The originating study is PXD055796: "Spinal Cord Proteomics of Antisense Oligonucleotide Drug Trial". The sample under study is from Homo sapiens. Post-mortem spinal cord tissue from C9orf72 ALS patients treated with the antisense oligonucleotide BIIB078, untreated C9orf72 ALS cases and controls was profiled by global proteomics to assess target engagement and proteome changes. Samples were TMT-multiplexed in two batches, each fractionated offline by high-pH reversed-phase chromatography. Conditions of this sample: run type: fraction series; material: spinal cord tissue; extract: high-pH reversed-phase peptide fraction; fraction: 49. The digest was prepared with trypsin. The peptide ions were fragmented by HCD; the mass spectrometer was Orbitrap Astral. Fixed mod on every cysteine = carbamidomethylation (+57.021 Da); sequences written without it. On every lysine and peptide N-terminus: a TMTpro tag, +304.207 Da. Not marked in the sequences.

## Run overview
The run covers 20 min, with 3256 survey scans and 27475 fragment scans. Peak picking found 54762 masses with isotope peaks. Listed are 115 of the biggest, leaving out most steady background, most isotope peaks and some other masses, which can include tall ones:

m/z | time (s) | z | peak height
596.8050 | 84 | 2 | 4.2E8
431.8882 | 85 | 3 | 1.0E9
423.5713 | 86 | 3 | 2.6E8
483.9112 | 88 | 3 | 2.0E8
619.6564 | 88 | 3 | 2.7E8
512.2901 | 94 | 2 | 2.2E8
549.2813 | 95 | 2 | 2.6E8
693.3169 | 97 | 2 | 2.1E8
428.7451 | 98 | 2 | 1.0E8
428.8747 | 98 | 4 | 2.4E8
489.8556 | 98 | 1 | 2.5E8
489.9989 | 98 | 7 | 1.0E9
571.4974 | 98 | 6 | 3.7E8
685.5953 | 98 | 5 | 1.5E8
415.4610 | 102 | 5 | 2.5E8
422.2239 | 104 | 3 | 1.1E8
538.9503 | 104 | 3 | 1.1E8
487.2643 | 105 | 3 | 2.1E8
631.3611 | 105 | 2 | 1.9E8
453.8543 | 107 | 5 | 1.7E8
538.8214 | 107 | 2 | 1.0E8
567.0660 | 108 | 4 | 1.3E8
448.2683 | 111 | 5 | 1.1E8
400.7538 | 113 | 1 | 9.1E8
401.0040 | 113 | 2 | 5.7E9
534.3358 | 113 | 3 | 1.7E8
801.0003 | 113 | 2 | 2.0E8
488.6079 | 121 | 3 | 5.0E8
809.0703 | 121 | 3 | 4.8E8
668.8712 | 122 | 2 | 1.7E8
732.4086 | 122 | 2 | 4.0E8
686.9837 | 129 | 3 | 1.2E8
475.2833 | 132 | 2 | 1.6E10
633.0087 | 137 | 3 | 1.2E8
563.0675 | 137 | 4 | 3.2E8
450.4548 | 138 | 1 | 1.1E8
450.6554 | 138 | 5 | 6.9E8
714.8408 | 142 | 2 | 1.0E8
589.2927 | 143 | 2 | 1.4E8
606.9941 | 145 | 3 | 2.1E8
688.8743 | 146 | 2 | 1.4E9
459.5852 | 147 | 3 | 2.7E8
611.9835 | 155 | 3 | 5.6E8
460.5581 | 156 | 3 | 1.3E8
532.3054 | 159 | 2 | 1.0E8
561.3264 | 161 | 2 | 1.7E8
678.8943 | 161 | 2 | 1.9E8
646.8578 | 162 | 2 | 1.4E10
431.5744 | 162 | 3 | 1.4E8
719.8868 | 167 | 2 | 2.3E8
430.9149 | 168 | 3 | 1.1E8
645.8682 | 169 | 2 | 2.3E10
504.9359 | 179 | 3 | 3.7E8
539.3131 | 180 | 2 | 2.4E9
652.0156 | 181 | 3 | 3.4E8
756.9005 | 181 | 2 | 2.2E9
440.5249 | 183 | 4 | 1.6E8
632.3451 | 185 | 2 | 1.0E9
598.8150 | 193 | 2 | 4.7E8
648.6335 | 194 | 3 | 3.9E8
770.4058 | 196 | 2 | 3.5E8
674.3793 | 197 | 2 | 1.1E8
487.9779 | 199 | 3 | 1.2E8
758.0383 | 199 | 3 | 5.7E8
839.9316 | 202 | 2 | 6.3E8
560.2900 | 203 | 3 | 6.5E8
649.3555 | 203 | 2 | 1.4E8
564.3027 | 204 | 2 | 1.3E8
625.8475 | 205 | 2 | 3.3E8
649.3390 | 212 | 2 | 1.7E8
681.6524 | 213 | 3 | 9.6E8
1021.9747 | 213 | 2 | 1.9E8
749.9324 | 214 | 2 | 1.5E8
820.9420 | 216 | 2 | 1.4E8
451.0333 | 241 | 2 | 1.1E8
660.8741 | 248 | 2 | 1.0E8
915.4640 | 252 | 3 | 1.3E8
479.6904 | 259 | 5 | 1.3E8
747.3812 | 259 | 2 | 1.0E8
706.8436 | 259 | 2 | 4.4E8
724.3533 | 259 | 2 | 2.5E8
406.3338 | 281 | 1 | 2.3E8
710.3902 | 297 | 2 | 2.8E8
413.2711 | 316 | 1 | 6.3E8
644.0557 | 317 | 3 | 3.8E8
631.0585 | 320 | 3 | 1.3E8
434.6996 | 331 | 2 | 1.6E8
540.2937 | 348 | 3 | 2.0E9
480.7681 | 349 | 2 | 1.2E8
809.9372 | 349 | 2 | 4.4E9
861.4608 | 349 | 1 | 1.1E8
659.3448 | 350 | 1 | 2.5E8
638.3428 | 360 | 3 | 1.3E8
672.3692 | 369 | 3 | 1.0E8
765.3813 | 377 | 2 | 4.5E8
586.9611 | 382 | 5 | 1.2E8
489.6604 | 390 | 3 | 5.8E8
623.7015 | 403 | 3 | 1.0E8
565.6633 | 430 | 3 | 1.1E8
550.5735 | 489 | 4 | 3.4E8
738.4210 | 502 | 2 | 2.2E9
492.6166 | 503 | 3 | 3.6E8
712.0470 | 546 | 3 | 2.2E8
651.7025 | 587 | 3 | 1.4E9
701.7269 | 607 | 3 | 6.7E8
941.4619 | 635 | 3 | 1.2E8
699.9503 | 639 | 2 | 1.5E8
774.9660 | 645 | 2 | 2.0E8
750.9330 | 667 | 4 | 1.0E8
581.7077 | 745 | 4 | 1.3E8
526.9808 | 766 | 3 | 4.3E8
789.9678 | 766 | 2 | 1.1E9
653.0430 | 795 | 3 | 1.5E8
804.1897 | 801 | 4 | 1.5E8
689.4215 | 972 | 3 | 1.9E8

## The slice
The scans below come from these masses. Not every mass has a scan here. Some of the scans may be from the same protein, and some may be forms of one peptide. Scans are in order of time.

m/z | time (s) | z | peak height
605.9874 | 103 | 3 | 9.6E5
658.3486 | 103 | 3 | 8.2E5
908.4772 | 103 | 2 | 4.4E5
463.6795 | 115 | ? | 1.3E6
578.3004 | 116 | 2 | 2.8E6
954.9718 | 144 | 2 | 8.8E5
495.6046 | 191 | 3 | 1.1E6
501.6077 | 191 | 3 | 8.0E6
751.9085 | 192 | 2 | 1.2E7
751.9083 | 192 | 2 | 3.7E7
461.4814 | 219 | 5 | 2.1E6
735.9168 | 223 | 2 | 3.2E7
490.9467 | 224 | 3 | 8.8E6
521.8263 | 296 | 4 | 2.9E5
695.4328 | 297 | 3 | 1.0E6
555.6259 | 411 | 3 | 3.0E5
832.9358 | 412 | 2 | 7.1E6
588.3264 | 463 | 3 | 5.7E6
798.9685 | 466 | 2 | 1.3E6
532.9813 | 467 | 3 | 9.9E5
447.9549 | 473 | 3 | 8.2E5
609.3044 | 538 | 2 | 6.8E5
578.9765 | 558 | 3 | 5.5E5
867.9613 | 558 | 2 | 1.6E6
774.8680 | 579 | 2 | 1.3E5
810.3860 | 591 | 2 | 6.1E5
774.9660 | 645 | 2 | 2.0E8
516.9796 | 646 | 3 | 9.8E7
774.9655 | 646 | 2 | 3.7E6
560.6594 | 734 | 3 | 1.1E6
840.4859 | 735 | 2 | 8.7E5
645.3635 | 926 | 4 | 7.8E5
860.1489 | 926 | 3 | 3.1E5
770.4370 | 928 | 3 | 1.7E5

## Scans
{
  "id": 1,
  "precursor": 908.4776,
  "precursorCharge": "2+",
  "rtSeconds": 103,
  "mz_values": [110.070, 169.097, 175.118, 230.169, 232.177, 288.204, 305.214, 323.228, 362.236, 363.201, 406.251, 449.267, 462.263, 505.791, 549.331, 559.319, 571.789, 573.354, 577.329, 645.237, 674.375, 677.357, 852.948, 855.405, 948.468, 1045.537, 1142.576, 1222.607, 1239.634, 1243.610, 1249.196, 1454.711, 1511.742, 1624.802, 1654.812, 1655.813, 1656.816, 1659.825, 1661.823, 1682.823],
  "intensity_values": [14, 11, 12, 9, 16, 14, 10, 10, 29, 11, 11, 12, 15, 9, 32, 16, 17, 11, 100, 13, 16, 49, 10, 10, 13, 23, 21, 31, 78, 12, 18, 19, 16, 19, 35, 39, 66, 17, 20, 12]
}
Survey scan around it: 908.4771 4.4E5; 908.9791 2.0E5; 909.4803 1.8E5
Peak annotations:
b3 577.33
y12 1239.63
y6 677.36
a3 549.33
y12-17 1222.61
b1 362.24
y10 1045.54
y11 1142.58
y14 1454.71
b14-17 1624.80
y11^2+ 571.79
b4 674.38
b13-17 1511.74
b3-18 559.32
y4 462.26
y2 288.20
y9 948.47
y1 175.12
b2 449.27
internal-PA 169.10
internal-PPPA 363.20
tag ion 305.21
Best match: GSQPPPAAESQSSLR - 0.99
Source protein: Band 4.1-like protein 2 (EPB41L2, O43491)

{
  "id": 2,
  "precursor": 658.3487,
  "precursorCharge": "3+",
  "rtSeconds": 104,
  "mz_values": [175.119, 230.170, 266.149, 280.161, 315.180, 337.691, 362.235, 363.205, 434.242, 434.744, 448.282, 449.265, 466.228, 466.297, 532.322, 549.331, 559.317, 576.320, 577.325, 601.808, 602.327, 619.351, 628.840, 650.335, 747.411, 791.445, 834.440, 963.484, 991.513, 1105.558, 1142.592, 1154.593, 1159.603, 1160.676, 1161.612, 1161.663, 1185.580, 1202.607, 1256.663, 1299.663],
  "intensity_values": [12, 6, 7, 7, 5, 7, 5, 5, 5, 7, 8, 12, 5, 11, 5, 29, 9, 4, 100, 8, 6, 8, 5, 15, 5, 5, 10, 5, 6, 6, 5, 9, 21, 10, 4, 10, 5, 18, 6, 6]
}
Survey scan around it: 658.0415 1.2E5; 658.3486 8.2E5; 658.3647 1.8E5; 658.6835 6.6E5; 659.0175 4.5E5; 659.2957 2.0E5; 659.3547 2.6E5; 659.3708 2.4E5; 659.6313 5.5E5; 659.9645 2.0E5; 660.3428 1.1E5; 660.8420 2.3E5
Compared with scan 1, this peptide measures about 157.08 Da heavier. Recurring here: scan 1's b1, b2, b3 and y1. Moved by the same mass: scan 1's y4 to 619.35 (y5 here), y6 to 834.44 (y7 here), y9 to 1105.56 (y10 here), y10 to 1202.61 (y11 here), y11 to 1299.66 (y12 here).
Peak annotations:
b3 577.33
a3 549.33
y11 1202.61
y12^2+ 650.34
b2 449.27
y1 175.12
y7 834.44
b3-18 559.32
y11^2+ 601.81
y5 619.35
internal-PPA 266.15
y12 1299.66
y5-17 602.33
y10 1105.56
b1 362.24
internal-PPPAA 434.24
y8 963.48
y2-17 315.18
internal-PPAAE 466.23
y6 747.41
internal-PPPA 363.21
y4 532.32
y11-17 1185.58
Best match: GSQPPPAAESQSSLR[Deamidated]R - 0.90
Source protein: Band 4.1-like protein 2 (EPB41L2, O43491)

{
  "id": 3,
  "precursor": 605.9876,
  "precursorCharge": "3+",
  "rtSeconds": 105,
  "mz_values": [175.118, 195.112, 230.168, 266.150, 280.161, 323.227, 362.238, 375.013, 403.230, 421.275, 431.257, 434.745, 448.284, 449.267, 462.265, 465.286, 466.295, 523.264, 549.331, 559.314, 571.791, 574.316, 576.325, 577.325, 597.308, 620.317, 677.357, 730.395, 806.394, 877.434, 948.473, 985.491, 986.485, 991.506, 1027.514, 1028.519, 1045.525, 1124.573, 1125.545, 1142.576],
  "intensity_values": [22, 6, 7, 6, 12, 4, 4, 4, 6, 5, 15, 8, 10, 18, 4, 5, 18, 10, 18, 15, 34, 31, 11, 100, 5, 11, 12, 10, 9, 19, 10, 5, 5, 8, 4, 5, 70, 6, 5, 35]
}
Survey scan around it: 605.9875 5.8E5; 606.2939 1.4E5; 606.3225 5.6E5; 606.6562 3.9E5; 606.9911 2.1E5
The same neutral mass as scan 1, in a different charge state and at about the same time. Recurring here: that scan's b3, y1, y4, y6, y9, y10, y11 and y11^2+.
Peak annotations:
b3 577.33
y10 1045.53
y11 1142.58
y11^2+ 571.79
y1 175.12
y8 877.43
a3 549.33
b2 449.27
b3-18 559.31
b2-18 431.26
y6 677.36
y12^2+ 620.32
y9 948.47
y10^2+ 523.26
y7 806.39
internal-PPA 266.15
internal-PP 195.11
y11-18 1124.57
y11-17 1125.55
y10-18 isotope 1028.52
a2 421.28
y4 462.27
b1 362.24
y10-18 1027.51
Best match: GSQPPPAAESQSSLR - 0.99
Source protein: Band 4.1-like protein 2 (EPB41L2, O43491)

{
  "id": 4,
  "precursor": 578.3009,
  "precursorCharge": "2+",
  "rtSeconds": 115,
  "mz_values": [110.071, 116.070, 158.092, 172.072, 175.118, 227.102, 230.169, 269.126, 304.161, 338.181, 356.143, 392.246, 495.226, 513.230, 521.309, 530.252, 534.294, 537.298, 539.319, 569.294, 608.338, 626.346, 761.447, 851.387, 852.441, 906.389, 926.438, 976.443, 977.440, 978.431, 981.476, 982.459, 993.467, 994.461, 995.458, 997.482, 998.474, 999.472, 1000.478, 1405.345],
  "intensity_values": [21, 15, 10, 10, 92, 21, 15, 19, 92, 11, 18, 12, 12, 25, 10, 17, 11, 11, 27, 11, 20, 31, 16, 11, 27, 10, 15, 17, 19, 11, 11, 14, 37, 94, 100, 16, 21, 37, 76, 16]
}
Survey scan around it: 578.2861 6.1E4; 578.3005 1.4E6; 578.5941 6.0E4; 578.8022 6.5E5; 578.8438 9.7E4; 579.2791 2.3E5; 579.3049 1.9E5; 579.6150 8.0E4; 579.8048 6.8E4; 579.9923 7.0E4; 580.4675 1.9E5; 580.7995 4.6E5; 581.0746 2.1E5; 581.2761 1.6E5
Peak annotations:
y1 175.12
y2 304.16
b3 626.35
b5 852.44
b2 539.32
y4-17 513.23
b3-18 608.34
internal-PEE 356.14
y4 530.25
b1 392.25
precursor-18^2+ 569.29
b6 981.48
y1-17 158.09
b2-18 521.31
Best match: SFSPEER - 0.98
Source protein: Tight junction protein 2 (TJP2, Q9UDY2)

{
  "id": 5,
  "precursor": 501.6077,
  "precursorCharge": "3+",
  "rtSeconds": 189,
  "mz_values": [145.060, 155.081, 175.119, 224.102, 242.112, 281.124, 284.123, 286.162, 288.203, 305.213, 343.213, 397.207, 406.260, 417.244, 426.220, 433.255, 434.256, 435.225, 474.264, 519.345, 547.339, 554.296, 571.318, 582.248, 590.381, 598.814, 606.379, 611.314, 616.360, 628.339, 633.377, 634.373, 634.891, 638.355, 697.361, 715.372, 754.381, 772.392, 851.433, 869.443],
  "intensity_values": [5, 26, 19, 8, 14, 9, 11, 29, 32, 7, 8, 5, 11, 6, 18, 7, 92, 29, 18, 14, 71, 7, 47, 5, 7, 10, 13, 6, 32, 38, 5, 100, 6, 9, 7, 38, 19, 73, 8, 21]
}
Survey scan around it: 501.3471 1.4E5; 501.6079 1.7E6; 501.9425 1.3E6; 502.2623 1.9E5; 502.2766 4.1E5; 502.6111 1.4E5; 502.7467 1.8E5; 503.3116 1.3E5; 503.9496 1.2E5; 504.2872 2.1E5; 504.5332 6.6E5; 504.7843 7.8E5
Peak annotations:
b3 634.37
b1 434.26
y8 772.39
b2 547.34
y5 571.32
y7 715.37
y6 628.34
b3-18 616.36
y2 288.20
y9^2+ 435.23
y5^2+ 286.16
internal-PG 155.08
y9 869.44
y1 175.12
y8-18 754.38
y9-18^2+ 426.22
y4 474.26
internal-SPG 242.11
a2 519.35
a3 606.38
a1 406.26
internal-PGE 284.12
y9-18 851.43
internal-SPG-18 224.10
tag ion 305.21
y5-17 554.30
y7-18 697.36
y3 417.24
y6-17 611.31
internal-PGEI 397.21
internal-GS 145.06
Best match: EISPGSGPGEIR - 0.99
Source protein: Band 4.1-like protein 2 (EPB41L2, O43491)

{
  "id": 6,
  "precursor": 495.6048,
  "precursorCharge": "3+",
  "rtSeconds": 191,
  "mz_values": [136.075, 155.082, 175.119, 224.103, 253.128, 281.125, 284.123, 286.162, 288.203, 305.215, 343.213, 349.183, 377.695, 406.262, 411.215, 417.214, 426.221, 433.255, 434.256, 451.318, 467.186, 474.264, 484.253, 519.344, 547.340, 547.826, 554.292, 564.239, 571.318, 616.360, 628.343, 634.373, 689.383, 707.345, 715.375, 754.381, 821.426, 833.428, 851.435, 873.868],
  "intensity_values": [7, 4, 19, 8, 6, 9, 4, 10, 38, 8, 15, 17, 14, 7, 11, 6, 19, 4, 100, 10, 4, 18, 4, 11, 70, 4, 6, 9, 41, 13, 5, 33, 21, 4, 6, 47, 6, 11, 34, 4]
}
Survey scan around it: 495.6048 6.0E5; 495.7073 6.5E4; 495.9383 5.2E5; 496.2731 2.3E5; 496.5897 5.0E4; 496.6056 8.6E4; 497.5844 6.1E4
Compared with scan 5, this peptide measures about 18.01 Da lighter. Recurring here: that scan's b2, b3, y1, y2, y4, y5, y5^2+ and y6. Moved by the same mass, divided by the ion's charge: scan 5's y8 to 754.38, y9 to 851.44, y9^2+ to 426.22.
Peak annotations:
b1 434.26
b2 547.34
y8 754.38
y5 571.32
y2 288.20
y9 851.44
b3 634.37
y9^2+ 426.22
y1 175.12
y4 474.26
y7^2+ 349.18
y8^2+ 377.70
b3-18 616.36
a2 519.34
y9-18 833.43
y5^2+ 286.16
internal-PGS[Dehydrated]G 281.13
tag ion 305.22
internal-PGS[Dehydrated] 224.10
a1 406.26
y9-18^2+ 417.21
y5-17 554.29
y6 628.34
internal-PG 155.08
internal-PGE 284.12
Best match: EISPGS[Dehydrated]GPGEIR - 0.80
Source protein: Band 4.1-like protein 2 (EPB41L2, O43491), if the peptide is right

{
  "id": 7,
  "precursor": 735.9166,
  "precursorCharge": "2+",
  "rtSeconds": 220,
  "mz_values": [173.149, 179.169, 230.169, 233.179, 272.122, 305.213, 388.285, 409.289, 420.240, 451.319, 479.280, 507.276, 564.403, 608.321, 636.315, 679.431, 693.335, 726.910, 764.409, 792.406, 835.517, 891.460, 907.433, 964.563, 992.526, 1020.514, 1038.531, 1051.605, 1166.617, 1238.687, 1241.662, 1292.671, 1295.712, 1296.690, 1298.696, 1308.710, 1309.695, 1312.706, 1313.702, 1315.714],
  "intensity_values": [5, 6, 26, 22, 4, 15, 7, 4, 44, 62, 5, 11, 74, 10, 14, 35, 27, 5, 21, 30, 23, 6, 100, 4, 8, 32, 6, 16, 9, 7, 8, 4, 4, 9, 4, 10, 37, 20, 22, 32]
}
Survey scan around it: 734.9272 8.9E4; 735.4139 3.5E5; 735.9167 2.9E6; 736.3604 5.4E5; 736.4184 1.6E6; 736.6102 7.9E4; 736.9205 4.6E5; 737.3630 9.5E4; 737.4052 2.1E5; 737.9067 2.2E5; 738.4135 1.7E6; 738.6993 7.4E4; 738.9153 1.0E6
Peak annotations:
b6 907.43
y2 564.40
y1 451.32
b1 420.24
y3 679.43
b7 1020.51
b5 792.41
b4 693.34
y5 835.52
a5 764.41
tag ion 305.21
b3 636.32
b2 507.28
a3 608.32
a7 992.53
a2 479.28
precursor-18^2+ 726.91
y6 964.56
internal-GVD 272.12
Best match: DSEGVDIK - 0.99
Source protein: Band 4.1-like protein 2 (EPB41L2, O43491)

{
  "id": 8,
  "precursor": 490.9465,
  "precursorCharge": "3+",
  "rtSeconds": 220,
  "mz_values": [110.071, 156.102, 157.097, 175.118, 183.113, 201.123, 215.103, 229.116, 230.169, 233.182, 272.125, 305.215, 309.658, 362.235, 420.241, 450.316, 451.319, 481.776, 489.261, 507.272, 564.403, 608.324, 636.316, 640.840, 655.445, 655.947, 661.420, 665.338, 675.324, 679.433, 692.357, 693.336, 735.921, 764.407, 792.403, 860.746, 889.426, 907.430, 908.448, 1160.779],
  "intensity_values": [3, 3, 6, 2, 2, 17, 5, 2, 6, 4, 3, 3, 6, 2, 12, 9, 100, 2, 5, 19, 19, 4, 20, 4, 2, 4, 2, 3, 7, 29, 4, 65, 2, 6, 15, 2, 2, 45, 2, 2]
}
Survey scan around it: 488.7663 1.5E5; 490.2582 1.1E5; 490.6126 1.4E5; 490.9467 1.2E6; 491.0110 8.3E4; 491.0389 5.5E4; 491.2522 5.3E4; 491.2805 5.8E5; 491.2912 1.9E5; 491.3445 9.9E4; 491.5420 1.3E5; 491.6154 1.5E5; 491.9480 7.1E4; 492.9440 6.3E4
The same neutral mass as scan 7, at another charge and at about the same time. Shared peaks include that scan's b2, b3, b4, b5, b6, y1, y2 and y3.
Peak annotations:
y1 451.32
b4 693.34
b6 907.43
y3 679.43
b3 636.32
y2 564.40
b2 507.27
internal-DI-28 201.12
b5 792.40
b1 420.24
b4-18 675.32
internal-GV 157.10
a5 764.41
internal-VD 215.10
b2-18 489.26
a3 608.32
a4 665.34
tag ion 305.22
internal-GVD 272.13
b6-18 889.43
y3-18 661.42
precursor^2+ 735.92
internal-DI 229.12
Best match: DSEGVDIK - 0.99
Source protein: Band 4.1-like protein 2 (EPB41L2, O43491)

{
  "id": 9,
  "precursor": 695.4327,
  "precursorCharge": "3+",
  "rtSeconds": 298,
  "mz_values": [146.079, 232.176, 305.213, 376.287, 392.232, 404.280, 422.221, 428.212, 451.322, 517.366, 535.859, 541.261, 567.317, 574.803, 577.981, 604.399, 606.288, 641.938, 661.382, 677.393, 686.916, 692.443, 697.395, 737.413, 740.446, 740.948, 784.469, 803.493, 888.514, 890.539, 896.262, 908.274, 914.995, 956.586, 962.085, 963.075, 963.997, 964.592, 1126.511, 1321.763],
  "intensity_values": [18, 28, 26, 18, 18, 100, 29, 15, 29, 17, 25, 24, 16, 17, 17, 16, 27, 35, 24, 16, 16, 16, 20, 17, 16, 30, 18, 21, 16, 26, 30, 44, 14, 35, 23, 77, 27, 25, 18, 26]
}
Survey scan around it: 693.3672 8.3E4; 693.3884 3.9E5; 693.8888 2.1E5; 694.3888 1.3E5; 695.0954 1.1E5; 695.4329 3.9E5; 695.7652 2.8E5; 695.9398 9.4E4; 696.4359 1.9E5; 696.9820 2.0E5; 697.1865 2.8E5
Peak annotations:
b1 404.28
y8^2+ 740.95
y1 451.32
tag ion 305.21
a1 376.29
y9^2+ 784.47
b2 517.37
b3 604.40
Best match: VLSPADKTNVK - 0.90
Source protein: Hemoglobin subunit alpha (HBA1, P69905) (or a close relative)

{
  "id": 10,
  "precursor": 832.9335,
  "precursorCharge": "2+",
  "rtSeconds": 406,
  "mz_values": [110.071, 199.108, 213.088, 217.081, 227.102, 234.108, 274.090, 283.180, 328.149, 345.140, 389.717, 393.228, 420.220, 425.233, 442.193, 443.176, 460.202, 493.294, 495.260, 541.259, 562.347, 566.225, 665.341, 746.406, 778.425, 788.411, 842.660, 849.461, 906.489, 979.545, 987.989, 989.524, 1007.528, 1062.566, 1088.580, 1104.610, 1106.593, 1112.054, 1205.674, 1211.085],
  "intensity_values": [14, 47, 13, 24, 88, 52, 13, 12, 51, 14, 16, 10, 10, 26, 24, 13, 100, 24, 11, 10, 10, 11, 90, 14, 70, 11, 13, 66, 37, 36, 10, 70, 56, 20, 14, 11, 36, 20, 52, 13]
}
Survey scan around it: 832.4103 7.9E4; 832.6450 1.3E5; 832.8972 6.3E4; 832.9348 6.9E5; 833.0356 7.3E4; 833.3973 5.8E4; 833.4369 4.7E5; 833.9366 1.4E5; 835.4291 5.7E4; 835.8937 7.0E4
Peak annotations:
y4 460.20
b4 665.34
internal-PE 227.10
b8-18 989.52
b5 778.43
b6 849.46
b8 1007.53
y2 234.11
b10 1205.67
internal-PET 328.15
internal-PE-28 199.11
b7 906.49
b9 1106.59
b2 493.29
y4-18 442.19
y2-17 217.08
b9-18 1088.58
y3-18 345.14
y4-17 443.18
y5-18 541.26
Best match: STGDIAGTVVPETN - 0.99
Source protein: Tight junction protein 2 (TJP2, Q9UDY2)

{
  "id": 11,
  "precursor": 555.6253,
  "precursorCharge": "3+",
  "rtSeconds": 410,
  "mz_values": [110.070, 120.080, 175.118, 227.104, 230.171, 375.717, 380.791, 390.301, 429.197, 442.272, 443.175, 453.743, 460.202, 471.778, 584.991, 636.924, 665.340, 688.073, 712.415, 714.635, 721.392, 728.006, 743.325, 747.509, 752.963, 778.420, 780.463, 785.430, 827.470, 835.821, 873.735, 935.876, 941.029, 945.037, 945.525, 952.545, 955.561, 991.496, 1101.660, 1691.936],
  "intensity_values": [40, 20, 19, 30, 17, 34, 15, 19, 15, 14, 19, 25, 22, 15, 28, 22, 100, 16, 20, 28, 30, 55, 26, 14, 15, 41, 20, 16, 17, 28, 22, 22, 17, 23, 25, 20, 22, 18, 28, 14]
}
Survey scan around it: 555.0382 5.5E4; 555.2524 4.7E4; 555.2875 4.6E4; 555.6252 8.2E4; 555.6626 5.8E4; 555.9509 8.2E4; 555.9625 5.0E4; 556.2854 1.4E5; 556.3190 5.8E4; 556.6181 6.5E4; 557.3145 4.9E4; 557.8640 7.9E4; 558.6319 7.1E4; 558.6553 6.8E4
Same neutral mass as scan 10, in a different charge state and at about the same time. The peaks in common include scan 10's b4, b5 and y4.
Peak annotations:
b4 665.34
b5 778.42
y4 460.20
y4-17 443.18
Best match: STGDIAGTVVPETN - 0.60
Source protein: Tight junction protein 2 (TJP2, Q9UDY2), if the peptide is right

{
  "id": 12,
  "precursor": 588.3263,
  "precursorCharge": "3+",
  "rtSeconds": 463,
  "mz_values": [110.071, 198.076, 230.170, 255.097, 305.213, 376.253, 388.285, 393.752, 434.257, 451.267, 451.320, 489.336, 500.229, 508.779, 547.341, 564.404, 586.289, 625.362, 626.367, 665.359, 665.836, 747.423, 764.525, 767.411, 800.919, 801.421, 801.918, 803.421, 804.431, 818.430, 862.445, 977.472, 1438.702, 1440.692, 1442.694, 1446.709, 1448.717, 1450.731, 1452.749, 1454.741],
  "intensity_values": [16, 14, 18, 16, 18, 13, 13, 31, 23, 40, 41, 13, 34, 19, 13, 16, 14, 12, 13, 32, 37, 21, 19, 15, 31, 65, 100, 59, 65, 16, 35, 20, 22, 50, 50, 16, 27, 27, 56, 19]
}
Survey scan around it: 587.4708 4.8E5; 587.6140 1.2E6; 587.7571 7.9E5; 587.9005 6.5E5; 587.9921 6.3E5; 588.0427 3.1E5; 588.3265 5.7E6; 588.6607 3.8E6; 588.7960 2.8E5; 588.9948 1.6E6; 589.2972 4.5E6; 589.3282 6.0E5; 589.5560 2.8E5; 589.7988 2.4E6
Peak annotations:
y1 451.32
y5^2+ 451.27
b5 862.45
y9^2+ 665.36
b1 434.26
b4 747.42
y6^2+ 508.78
y4 764.53
tag ion 305.21
y2 564.40
b2 547.34
Best match: ELAEDDSILK and a sodium ion in place of a proton (+21.982 Da), position not fixed by the fragments - 0.90
Source protein: ATP synthase F(0) complex subunit e, mitochondrial (ATP5ME, P56385)

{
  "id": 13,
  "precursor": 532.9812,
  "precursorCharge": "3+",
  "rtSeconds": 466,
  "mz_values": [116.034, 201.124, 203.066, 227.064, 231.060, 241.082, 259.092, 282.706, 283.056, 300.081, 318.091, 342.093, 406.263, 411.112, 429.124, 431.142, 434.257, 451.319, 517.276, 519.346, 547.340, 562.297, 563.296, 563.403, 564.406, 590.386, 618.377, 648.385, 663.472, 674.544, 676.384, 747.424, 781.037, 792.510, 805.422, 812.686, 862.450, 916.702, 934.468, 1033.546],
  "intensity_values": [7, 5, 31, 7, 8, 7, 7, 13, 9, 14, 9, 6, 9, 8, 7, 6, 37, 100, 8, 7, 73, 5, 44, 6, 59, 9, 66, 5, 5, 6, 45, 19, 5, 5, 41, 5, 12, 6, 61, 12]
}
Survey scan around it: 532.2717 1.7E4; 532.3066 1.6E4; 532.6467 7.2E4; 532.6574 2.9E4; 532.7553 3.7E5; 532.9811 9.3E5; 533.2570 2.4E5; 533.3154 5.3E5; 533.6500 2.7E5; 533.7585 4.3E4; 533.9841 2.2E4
Peak annotations:
y1 451.32
b5 934.47
y2 564.41
b3 676.38
b2 563.30
b4 805.42
b1 434.26
y2^2+ 282.71
b6 1033.55
a1 406.26
internal-EE 259.09
internal-EE-18 241.08
y3 663.47
y4 792.51
a3 648.39
Best match: EELEEVIK - 0.99
Source protein: Proteasome subunit alpha type-5 (PSMA5, P28066)

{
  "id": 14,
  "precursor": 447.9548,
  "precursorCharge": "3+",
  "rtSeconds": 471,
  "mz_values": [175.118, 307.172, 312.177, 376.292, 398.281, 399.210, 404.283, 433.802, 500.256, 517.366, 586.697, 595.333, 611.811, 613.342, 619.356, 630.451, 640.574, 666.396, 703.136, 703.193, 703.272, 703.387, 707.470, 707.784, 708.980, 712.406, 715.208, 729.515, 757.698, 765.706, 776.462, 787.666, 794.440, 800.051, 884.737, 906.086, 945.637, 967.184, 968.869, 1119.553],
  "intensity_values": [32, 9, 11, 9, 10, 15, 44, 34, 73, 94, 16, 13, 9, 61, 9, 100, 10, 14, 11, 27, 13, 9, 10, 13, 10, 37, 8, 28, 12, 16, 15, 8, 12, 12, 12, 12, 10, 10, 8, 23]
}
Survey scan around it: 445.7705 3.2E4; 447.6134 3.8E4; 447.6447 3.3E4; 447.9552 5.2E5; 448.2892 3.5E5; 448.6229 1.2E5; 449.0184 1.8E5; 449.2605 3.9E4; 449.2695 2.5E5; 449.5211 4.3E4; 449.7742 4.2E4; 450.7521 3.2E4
Peak annotations:
b3 630.45
b2 517.37
y4 500.26
y5 613.34
b1 404.28
y6 712.41
y1 175.12
b4 729.52
y3 399.21
y5-18 595.33
y2 312.18
a1 376.29
y5^2+ 307.17
Best match: VLLVLTSHR - 0.99
Source protein: WD repeat-containing protein 54 (WDR54, Q9H977)

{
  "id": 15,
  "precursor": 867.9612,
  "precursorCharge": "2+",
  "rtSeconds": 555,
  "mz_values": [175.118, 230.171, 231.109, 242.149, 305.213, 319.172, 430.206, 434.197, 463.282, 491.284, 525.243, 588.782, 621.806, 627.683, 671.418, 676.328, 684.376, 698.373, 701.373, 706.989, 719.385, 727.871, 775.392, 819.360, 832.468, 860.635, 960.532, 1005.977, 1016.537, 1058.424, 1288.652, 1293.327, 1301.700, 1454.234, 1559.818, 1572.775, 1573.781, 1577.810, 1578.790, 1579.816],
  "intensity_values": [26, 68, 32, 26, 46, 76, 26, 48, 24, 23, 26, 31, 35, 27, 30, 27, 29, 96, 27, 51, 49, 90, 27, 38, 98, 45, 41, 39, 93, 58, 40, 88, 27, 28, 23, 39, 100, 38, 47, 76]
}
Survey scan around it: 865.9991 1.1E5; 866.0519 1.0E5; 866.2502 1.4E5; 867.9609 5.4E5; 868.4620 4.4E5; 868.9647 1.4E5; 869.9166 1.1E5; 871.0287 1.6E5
Peak annotations:
b5 832.47
y9 1016.54
y3 319.17
b4 719.39
y4 434.20
tag ion 305.21
b6 960.53
y7 775.39
y6 676.33
b4-18 701.37
y1 175.12
a2 463.28
b2 491.28
Best match: EGLDLQVLEDSGR - 0.99
Source protein: Calsyntenin-1 (CLSTN1, O94985)

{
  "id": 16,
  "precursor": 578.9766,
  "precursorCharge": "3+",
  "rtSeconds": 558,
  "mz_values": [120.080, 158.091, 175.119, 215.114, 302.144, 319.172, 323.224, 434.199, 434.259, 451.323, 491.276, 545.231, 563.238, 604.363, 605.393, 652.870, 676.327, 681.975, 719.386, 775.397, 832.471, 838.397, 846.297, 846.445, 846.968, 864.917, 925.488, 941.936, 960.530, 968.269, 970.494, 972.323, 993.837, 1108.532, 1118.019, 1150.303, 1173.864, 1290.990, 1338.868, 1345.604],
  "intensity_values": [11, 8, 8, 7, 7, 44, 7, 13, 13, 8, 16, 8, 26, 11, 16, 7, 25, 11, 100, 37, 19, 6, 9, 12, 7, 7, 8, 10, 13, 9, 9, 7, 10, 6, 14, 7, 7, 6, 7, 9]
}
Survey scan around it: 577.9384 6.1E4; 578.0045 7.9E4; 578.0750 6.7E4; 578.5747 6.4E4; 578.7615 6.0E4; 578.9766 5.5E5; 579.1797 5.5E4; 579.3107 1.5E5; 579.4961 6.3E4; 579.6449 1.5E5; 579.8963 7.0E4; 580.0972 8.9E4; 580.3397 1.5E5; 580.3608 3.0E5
Same neutral mass as scan 15, in a different charge state and at about the same time. Recurring here: scan 15's b4, b5, b6, y1, y3, y4, y6 and y7.
Peak annotations:
b4 719.39
y3 319.17
y7 775.40
y5 563.24
y6 676.33
b5 832.47
b2 491.28
y4 434.20
b1 434.26
b6 960.53
b3 604.36
y1-17 158.09
y5-18 545.23
y1 175.12
y3-17 302.14
y2-17 215.11
Best match: EGLDLQVLEDSGR - 0.99
Source protein: Calsyntenin-1 (CLSTN1, O94985)

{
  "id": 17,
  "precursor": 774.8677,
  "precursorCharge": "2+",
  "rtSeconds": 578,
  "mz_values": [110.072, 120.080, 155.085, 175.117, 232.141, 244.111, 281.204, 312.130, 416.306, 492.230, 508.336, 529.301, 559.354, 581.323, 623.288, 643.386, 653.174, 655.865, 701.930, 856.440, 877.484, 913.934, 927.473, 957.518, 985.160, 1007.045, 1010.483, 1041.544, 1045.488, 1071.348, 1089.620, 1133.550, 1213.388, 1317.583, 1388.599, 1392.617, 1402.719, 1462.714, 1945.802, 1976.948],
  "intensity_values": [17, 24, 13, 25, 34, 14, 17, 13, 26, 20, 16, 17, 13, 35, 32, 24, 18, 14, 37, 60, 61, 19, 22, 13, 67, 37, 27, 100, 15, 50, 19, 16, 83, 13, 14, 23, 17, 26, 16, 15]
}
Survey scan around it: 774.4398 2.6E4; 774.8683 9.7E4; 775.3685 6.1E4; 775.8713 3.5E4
Peak annotations:
b2 581.32
y2 232.14
y5 623.29
y1 175.12
imm. F 120.08
b8 1317.58
Best match: FEVMDEFDGR - 0.55
Source protein: Tight junction protein 2 (TJP2, Q9UDY2), if the peptide is right

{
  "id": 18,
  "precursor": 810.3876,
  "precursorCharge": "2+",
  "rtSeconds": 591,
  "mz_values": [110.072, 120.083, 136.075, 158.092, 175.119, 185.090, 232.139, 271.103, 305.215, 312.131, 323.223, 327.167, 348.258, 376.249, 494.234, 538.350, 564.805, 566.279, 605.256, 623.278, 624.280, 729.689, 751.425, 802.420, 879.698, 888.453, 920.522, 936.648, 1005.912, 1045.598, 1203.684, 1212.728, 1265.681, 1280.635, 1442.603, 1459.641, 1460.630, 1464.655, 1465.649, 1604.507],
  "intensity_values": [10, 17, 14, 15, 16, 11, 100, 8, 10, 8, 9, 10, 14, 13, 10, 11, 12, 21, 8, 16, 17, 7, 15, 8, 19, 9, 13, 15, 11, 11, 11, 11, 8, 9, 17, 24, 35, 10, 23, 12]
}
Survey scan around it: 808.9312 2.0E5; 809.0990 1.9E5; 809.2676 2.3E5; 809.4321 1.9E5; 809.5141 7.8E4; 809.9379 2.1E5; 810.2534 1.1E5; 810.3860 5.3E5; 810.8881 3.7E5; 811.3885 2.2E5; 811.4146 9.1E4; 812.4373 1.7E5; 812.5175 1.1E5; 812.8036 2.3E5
Peak annotations:
y2 232.14
imm. F 120.08
y5 623.28
y1 175.12
b4 751.43
y1-17 158.09
a1 348.26
b1 376.25
tag ion 305.22
y4 494.23
y5-18 605.26
Best match: AFEVMDEFDGR - 0.99
Source protein: Tight junction protein 2 (TJP2, Q9UDY2)

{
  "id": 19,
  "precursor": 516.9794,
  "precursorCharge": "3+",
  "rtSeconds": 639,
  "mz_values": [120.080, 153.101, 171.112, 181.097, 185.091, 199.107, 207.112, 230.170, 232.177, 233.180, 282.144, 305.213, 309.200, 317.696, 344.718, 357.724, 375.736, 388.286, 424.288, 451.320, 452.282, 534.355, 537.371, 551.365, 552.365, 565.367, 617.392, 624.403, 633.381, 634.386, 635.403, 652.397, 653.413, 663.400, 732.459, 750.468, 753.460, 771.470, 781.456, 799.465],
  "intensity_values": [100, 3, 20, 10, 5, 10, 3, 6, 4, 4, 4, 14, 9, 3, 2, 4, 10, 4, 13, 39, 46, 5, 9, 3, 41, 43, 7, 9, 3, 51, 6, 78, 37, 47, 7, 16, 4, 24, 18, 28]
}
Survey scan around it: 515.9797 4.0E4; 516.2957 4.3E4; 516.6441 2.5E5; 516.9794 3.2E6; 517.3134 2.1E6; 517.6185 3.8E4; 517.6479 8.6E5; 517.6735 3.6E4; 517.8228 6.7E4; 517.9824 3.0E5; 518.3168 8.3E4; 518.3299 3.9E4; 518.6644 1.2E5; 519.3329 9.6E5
Peak annotations:
imm. F 120.08
b3 652.40
b3-18 634.39
b1 452.28
b2 565.37
y2 552.37
y1 451.32
y3 653.41
b4 799.47
a4 771.47
internal-PT-28 171.11
b4-18 781.46
y4 750.47
tag ion 305.21
a1 424.29
y4^2+ 375.74
internal-PT-18 181.10
internal-PT 199.11
a3 624.40
a2 537.37
y4-18 732.46
y3-18 635.40
y2-18 534.36
Best match: FLSFPTTK - 0.99
Source protein: Hemoglobin subunit alpha (HBA1, P69905) (or a close relative)

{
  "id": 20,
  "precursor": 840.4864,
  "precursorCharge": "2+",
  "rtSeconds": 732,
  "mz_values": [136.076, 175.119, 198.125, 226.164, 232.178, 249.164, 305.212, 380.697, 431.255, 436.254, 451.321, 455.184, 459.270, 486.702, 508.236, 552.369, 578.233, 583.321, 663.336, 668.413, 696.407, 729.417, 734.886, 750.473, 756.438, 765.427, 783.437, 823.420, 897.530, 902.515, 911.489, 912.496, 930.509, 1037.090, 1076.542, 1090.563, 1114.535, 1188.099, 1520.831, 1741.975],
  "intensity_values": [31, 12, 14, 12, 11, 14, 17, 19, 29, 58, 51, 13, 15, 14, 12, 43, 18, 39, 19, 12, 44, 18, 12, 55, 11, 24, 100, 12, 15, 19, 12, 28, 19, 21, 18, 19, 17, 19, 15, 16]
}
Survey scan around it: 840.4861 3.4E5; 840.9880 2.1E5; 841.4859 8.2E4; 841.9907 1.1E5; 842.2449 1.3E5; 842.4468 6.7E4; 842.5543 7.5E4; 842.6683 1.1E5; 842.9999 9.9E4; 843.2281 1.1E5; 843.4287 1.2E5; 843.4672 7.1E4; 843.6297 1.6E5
Relative to scan 19, the neutral mass is about 131.04 Da heavier. Shared peaks include scan 19's y1, y2 and y4. Shifted by that mass: scan 19's b1 to 583.32 (b2 here), b2 to 696.41 (b3 here), b3 to 783.44 (b4 here), b4 to 930.51 (b5 here).
Peak annotations:
b4 783.44
b1 436.25
y4 750.47
y1 451.32
b3 696.41
y2 552.37
b2 583.32
b5-18 912.50
b4-18 765.43
a5 902.52
b5 930.51
tag ion 305.21
y5 897.53
a3 668.41
Best match: MFLSFPTTK - 0.99
Source protein: Hemoglobin subunit alpha (HBA1, P69905) (or a close relative)

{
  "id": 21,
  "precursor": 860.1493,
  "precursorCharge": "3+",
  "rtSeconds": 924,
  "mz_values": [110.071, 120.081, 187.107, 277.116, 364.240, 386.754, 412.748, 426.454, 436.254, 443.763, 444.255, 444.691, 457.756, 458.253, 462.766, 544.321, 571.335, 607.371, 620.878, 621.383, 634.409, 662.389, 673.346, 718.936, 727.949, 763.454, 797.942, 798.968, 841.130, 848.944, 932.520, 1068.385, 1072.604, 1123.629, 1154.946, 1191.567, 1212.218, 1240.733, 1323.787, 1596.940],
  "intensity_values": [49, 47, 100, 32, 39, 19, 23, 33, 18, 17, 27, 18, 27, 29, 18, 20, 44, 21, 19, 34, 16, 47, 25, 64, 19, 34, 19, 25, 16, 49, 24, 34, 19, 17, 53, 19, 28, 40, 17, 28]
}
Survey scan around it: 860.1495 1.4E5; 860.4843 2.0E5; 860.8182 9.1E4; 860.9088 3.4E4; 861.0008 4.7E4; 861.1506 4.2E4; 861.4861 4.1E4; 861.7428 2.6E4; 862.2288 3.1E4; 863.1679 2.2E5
Peak annotations:
y2 187.11
b10-18^2+ 718.94
imm. H 110.07
imm. F 120.08
b9-18^2+ 662.39
b7^2+ 571.34
b8 1240.73
b11^2+ 763.45
internal-EF 277.12
b5^2+ 458.25
b12 1596.94
b12^2+ 798.97
b17^2+ 1072.60
b8^2+ 620.88
Best match: LLSHCLLVTLAAHLPAEFTPA - 0.75
Source protein: Hemoglobin subunit alpha (HBA1, P69905) (or a close relative), if the peptide is right

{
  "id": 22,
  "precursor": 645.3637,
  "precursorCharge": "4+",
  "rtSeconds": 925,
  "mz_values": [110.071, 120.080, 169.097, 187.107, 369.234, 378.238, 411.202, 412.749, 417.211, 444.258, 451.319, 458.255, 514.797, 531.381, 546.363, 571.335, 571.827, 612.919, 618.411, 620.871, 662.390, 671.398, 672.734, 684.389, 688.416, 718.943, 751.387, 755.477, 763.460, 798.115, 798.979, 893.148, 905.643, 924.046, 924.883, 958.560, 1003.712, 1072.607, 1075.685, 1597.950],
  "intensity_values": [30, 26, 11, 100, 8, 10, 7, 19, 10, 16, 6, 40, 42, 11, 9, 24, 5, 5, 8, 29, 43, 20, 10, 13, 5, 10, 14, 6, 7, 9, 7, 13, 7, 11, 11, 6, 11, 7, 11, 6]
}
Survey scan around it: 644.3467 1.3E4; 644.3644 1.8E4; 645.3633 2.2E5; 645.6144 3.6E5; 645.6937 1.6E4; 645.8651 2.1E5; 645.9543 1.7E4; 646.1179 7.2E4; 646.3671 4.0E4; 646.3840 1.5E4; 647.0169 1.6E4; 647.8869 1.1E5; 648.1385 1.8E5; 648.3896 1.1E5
Peak annotations:
y2 187.11
b9-18^2+ 662.39
b6^2+ 514.80
b5^2+ 458.26
imm. H 110.07
b8^2+ 620.87
imm. F 120.08
b7^2+ 571.34
b9^2+ 671.40
b2 531.38
y2-18 169.10
b14^2+ 924.05
y4-18 417.21
b4^2+ 378.24
b10-18^2+ 718.94
b19^3+ 798.12
b3 618.41
b4-18^2+ 369.23
b12^2+ 798.98
b17^2+ 1072.61
b11^2+ 763.46
b4 755.48
Best match: LLSHCLLVTLAAHLPAEFTPA - 0.99
Source protein: Hemoglobin subunit alpha (HBA1, P69905) (or a close relative)

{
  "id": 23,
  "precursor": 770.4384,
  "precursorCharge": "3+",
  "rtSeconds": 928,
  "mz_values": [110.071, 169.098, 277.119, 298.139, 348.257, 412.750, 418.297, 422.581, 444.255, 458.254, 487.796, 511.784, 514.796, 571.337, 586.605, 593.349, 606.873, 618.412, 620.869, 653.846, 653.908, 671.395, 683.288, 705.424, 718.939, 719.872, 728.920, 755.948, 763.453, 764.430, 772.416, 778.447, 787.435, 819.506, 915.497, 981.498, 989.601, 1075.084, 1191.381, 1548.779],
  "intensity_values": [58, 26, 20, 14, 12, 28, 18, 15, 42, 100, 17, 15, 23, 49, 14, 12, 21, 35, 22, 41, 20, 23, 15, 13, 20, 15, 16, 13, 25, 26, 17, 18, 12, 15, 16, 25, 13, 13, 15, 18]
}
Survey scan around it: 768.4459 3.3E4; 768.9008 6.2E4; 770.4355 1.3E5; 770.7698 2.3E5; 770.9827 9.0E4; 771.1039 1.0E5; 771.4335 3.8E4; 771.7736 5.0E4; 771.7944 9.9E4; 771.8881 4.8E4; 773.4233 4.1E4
Relative to scan 22, the neutral mass is about 269.13 Da lighter. The peaks in common include scan 22's b3, b5^2+, b6^2+, b7^2+, b8^2+, b9^2+ and b11^2+.
Peak annotations:
b5^2+ 458.25
imm. H 110.07
b7^2+ 571.34
b3 618.41
precursor-18^3+ 764.43
internal-PA 169.10
b11^2+ 763.45
b6^2+ 514.80
b9^2+ 671.40
b8^2+ 620.87
y2-18 277.12
b1 418.30
b5 915.50
internal-PAE 298.14
Best match: LLSHCLLVTLAAHLPAEF - 0.70
Source protein: Hemoglobin subunit alpha (HBA1, P69905) (or a close relative), if the peptide is right

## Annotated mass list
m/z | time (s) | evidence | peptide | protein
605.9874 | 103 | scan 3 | GSQPPPAAESQSSLR | EPB41L2
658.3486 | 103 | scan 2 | GSQPPPAAESQSSLR[Deamidated]R | EPB41L2
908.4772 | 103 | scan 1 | GSQPPPAAESQSSLR | EPB41L2
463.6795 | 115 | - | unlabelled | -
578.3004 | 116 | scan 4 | SFSPEER | TJP2
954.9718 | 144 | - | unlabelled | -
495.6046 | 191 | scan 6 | EISPGS[Dehydrated]GPGEIR (uncertain) | EPB41L2, if the peptide is right
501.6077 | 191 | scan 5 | EISPGSGPGEIR | EPB41L2
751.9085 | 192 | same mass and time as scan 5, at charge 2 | EISPGSGPGEIR | EPB41L2
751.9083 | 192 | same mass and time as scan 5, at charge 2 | EISPGSGPGEIR | EPB41L2
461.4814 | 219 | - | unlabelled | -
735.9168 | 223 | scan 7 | DSEGVDIK | EPB41L2
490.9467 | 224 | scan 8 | DSEGVDIK | EPB41L2
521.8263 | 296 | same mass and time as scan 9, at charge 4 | VLSPADKTNVK | HBA1 (or a close relative)
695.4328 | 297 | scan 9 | VLSPADKTNVK | HBA1 (or a close relative)
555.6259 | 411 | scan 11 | STGDIAGTVVPETN (uncertain) | TJP2, if the peptide is right
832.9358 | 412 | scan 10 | STGDIAGTVVPETN | TJP2
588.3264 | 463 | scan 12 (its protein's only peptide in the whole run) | ELAEDDSILK with a sodium ion in place of a proton (+21.982 Da); the site is not settled | ATP5ME (rests on one peptide)
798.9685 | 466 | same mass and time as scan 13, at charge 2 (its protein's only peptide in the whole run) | EELEEVIK | PSMA5 (rests on one peptide)
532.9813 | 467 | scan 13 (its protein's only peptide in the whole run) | EELEEVIK | PSMA5 (rests on one peptide)
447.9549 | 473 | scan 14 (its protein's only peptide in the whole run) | VLLVLTSHR | WDR54 (rests on one peptide)
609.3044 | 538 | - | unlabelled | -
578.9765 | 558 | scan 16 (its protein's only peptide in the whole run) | EGLDLQVLEDSGR | CLSTN1 (rests on one peptide)
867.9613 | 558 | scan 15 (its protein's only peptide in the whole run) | EGLDLQVLEDSGR | CLSTN1 (rests on one peptide)
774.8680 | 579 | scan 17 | FEVMDEFDGR (uncertain) | TJP2, if the peptide is right
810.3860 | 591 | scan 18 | AFEVMDEFDGR | TJP2
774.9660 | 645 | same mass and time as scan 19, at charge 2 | FLSFPTTK | HBA1 (or a close relative)
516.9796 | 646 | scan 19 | FLSFPTTK | HBA1 (or a close relative)
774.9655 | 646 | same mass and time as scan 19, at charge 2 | FLSFPTTK | HBA1 (or a close relative)
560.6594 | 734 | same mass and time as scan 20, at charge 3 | MFLSFPTTK | HBA1 (or a close relative)
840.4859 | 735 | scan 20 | MFLSFPTTK | HBA1 (or a close relative)
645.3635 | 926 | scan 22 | LLSHCLLVTLAAHLPAEFTPA | HBA1 (or a close relative)
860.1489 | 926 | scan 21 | LLSHCLLVTLAAHLPAEFTPA (uncertain) | HBA1 (or a close relative), if the peptide is right
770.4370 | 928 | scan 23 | LLSHCLLVTLAAHLPAEF (uncertain) | HBA1 (or a close relative), if the peptide is right

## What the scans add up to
- Scans 1, 2, 3, 5, 7 and 8: 4 peptides of Band 4.1-like protein 2 (EPB41L2, O43491). These scans cover residues 46-61, 413-420 and 713-724 of its 1005 residues. Scan 6 may belong here too.
- Scans 4, 10 and 18: 3 peptides of Tight junction protein 2 (TJP2, Q9UDY2). These scans cover residues 139-149, 413-419 and 461-474 of its 1190 residues. Scans 11 and 17 may belong here too.
- Scans 9, 19, 20 and 22: 4 peptides of Hemoglobin subunit alpha (HBA1, P69905). These scans cover residues 2-12, 33-41 and 101-121 of its 142 residues. Scans 21 and 23 may belong here too.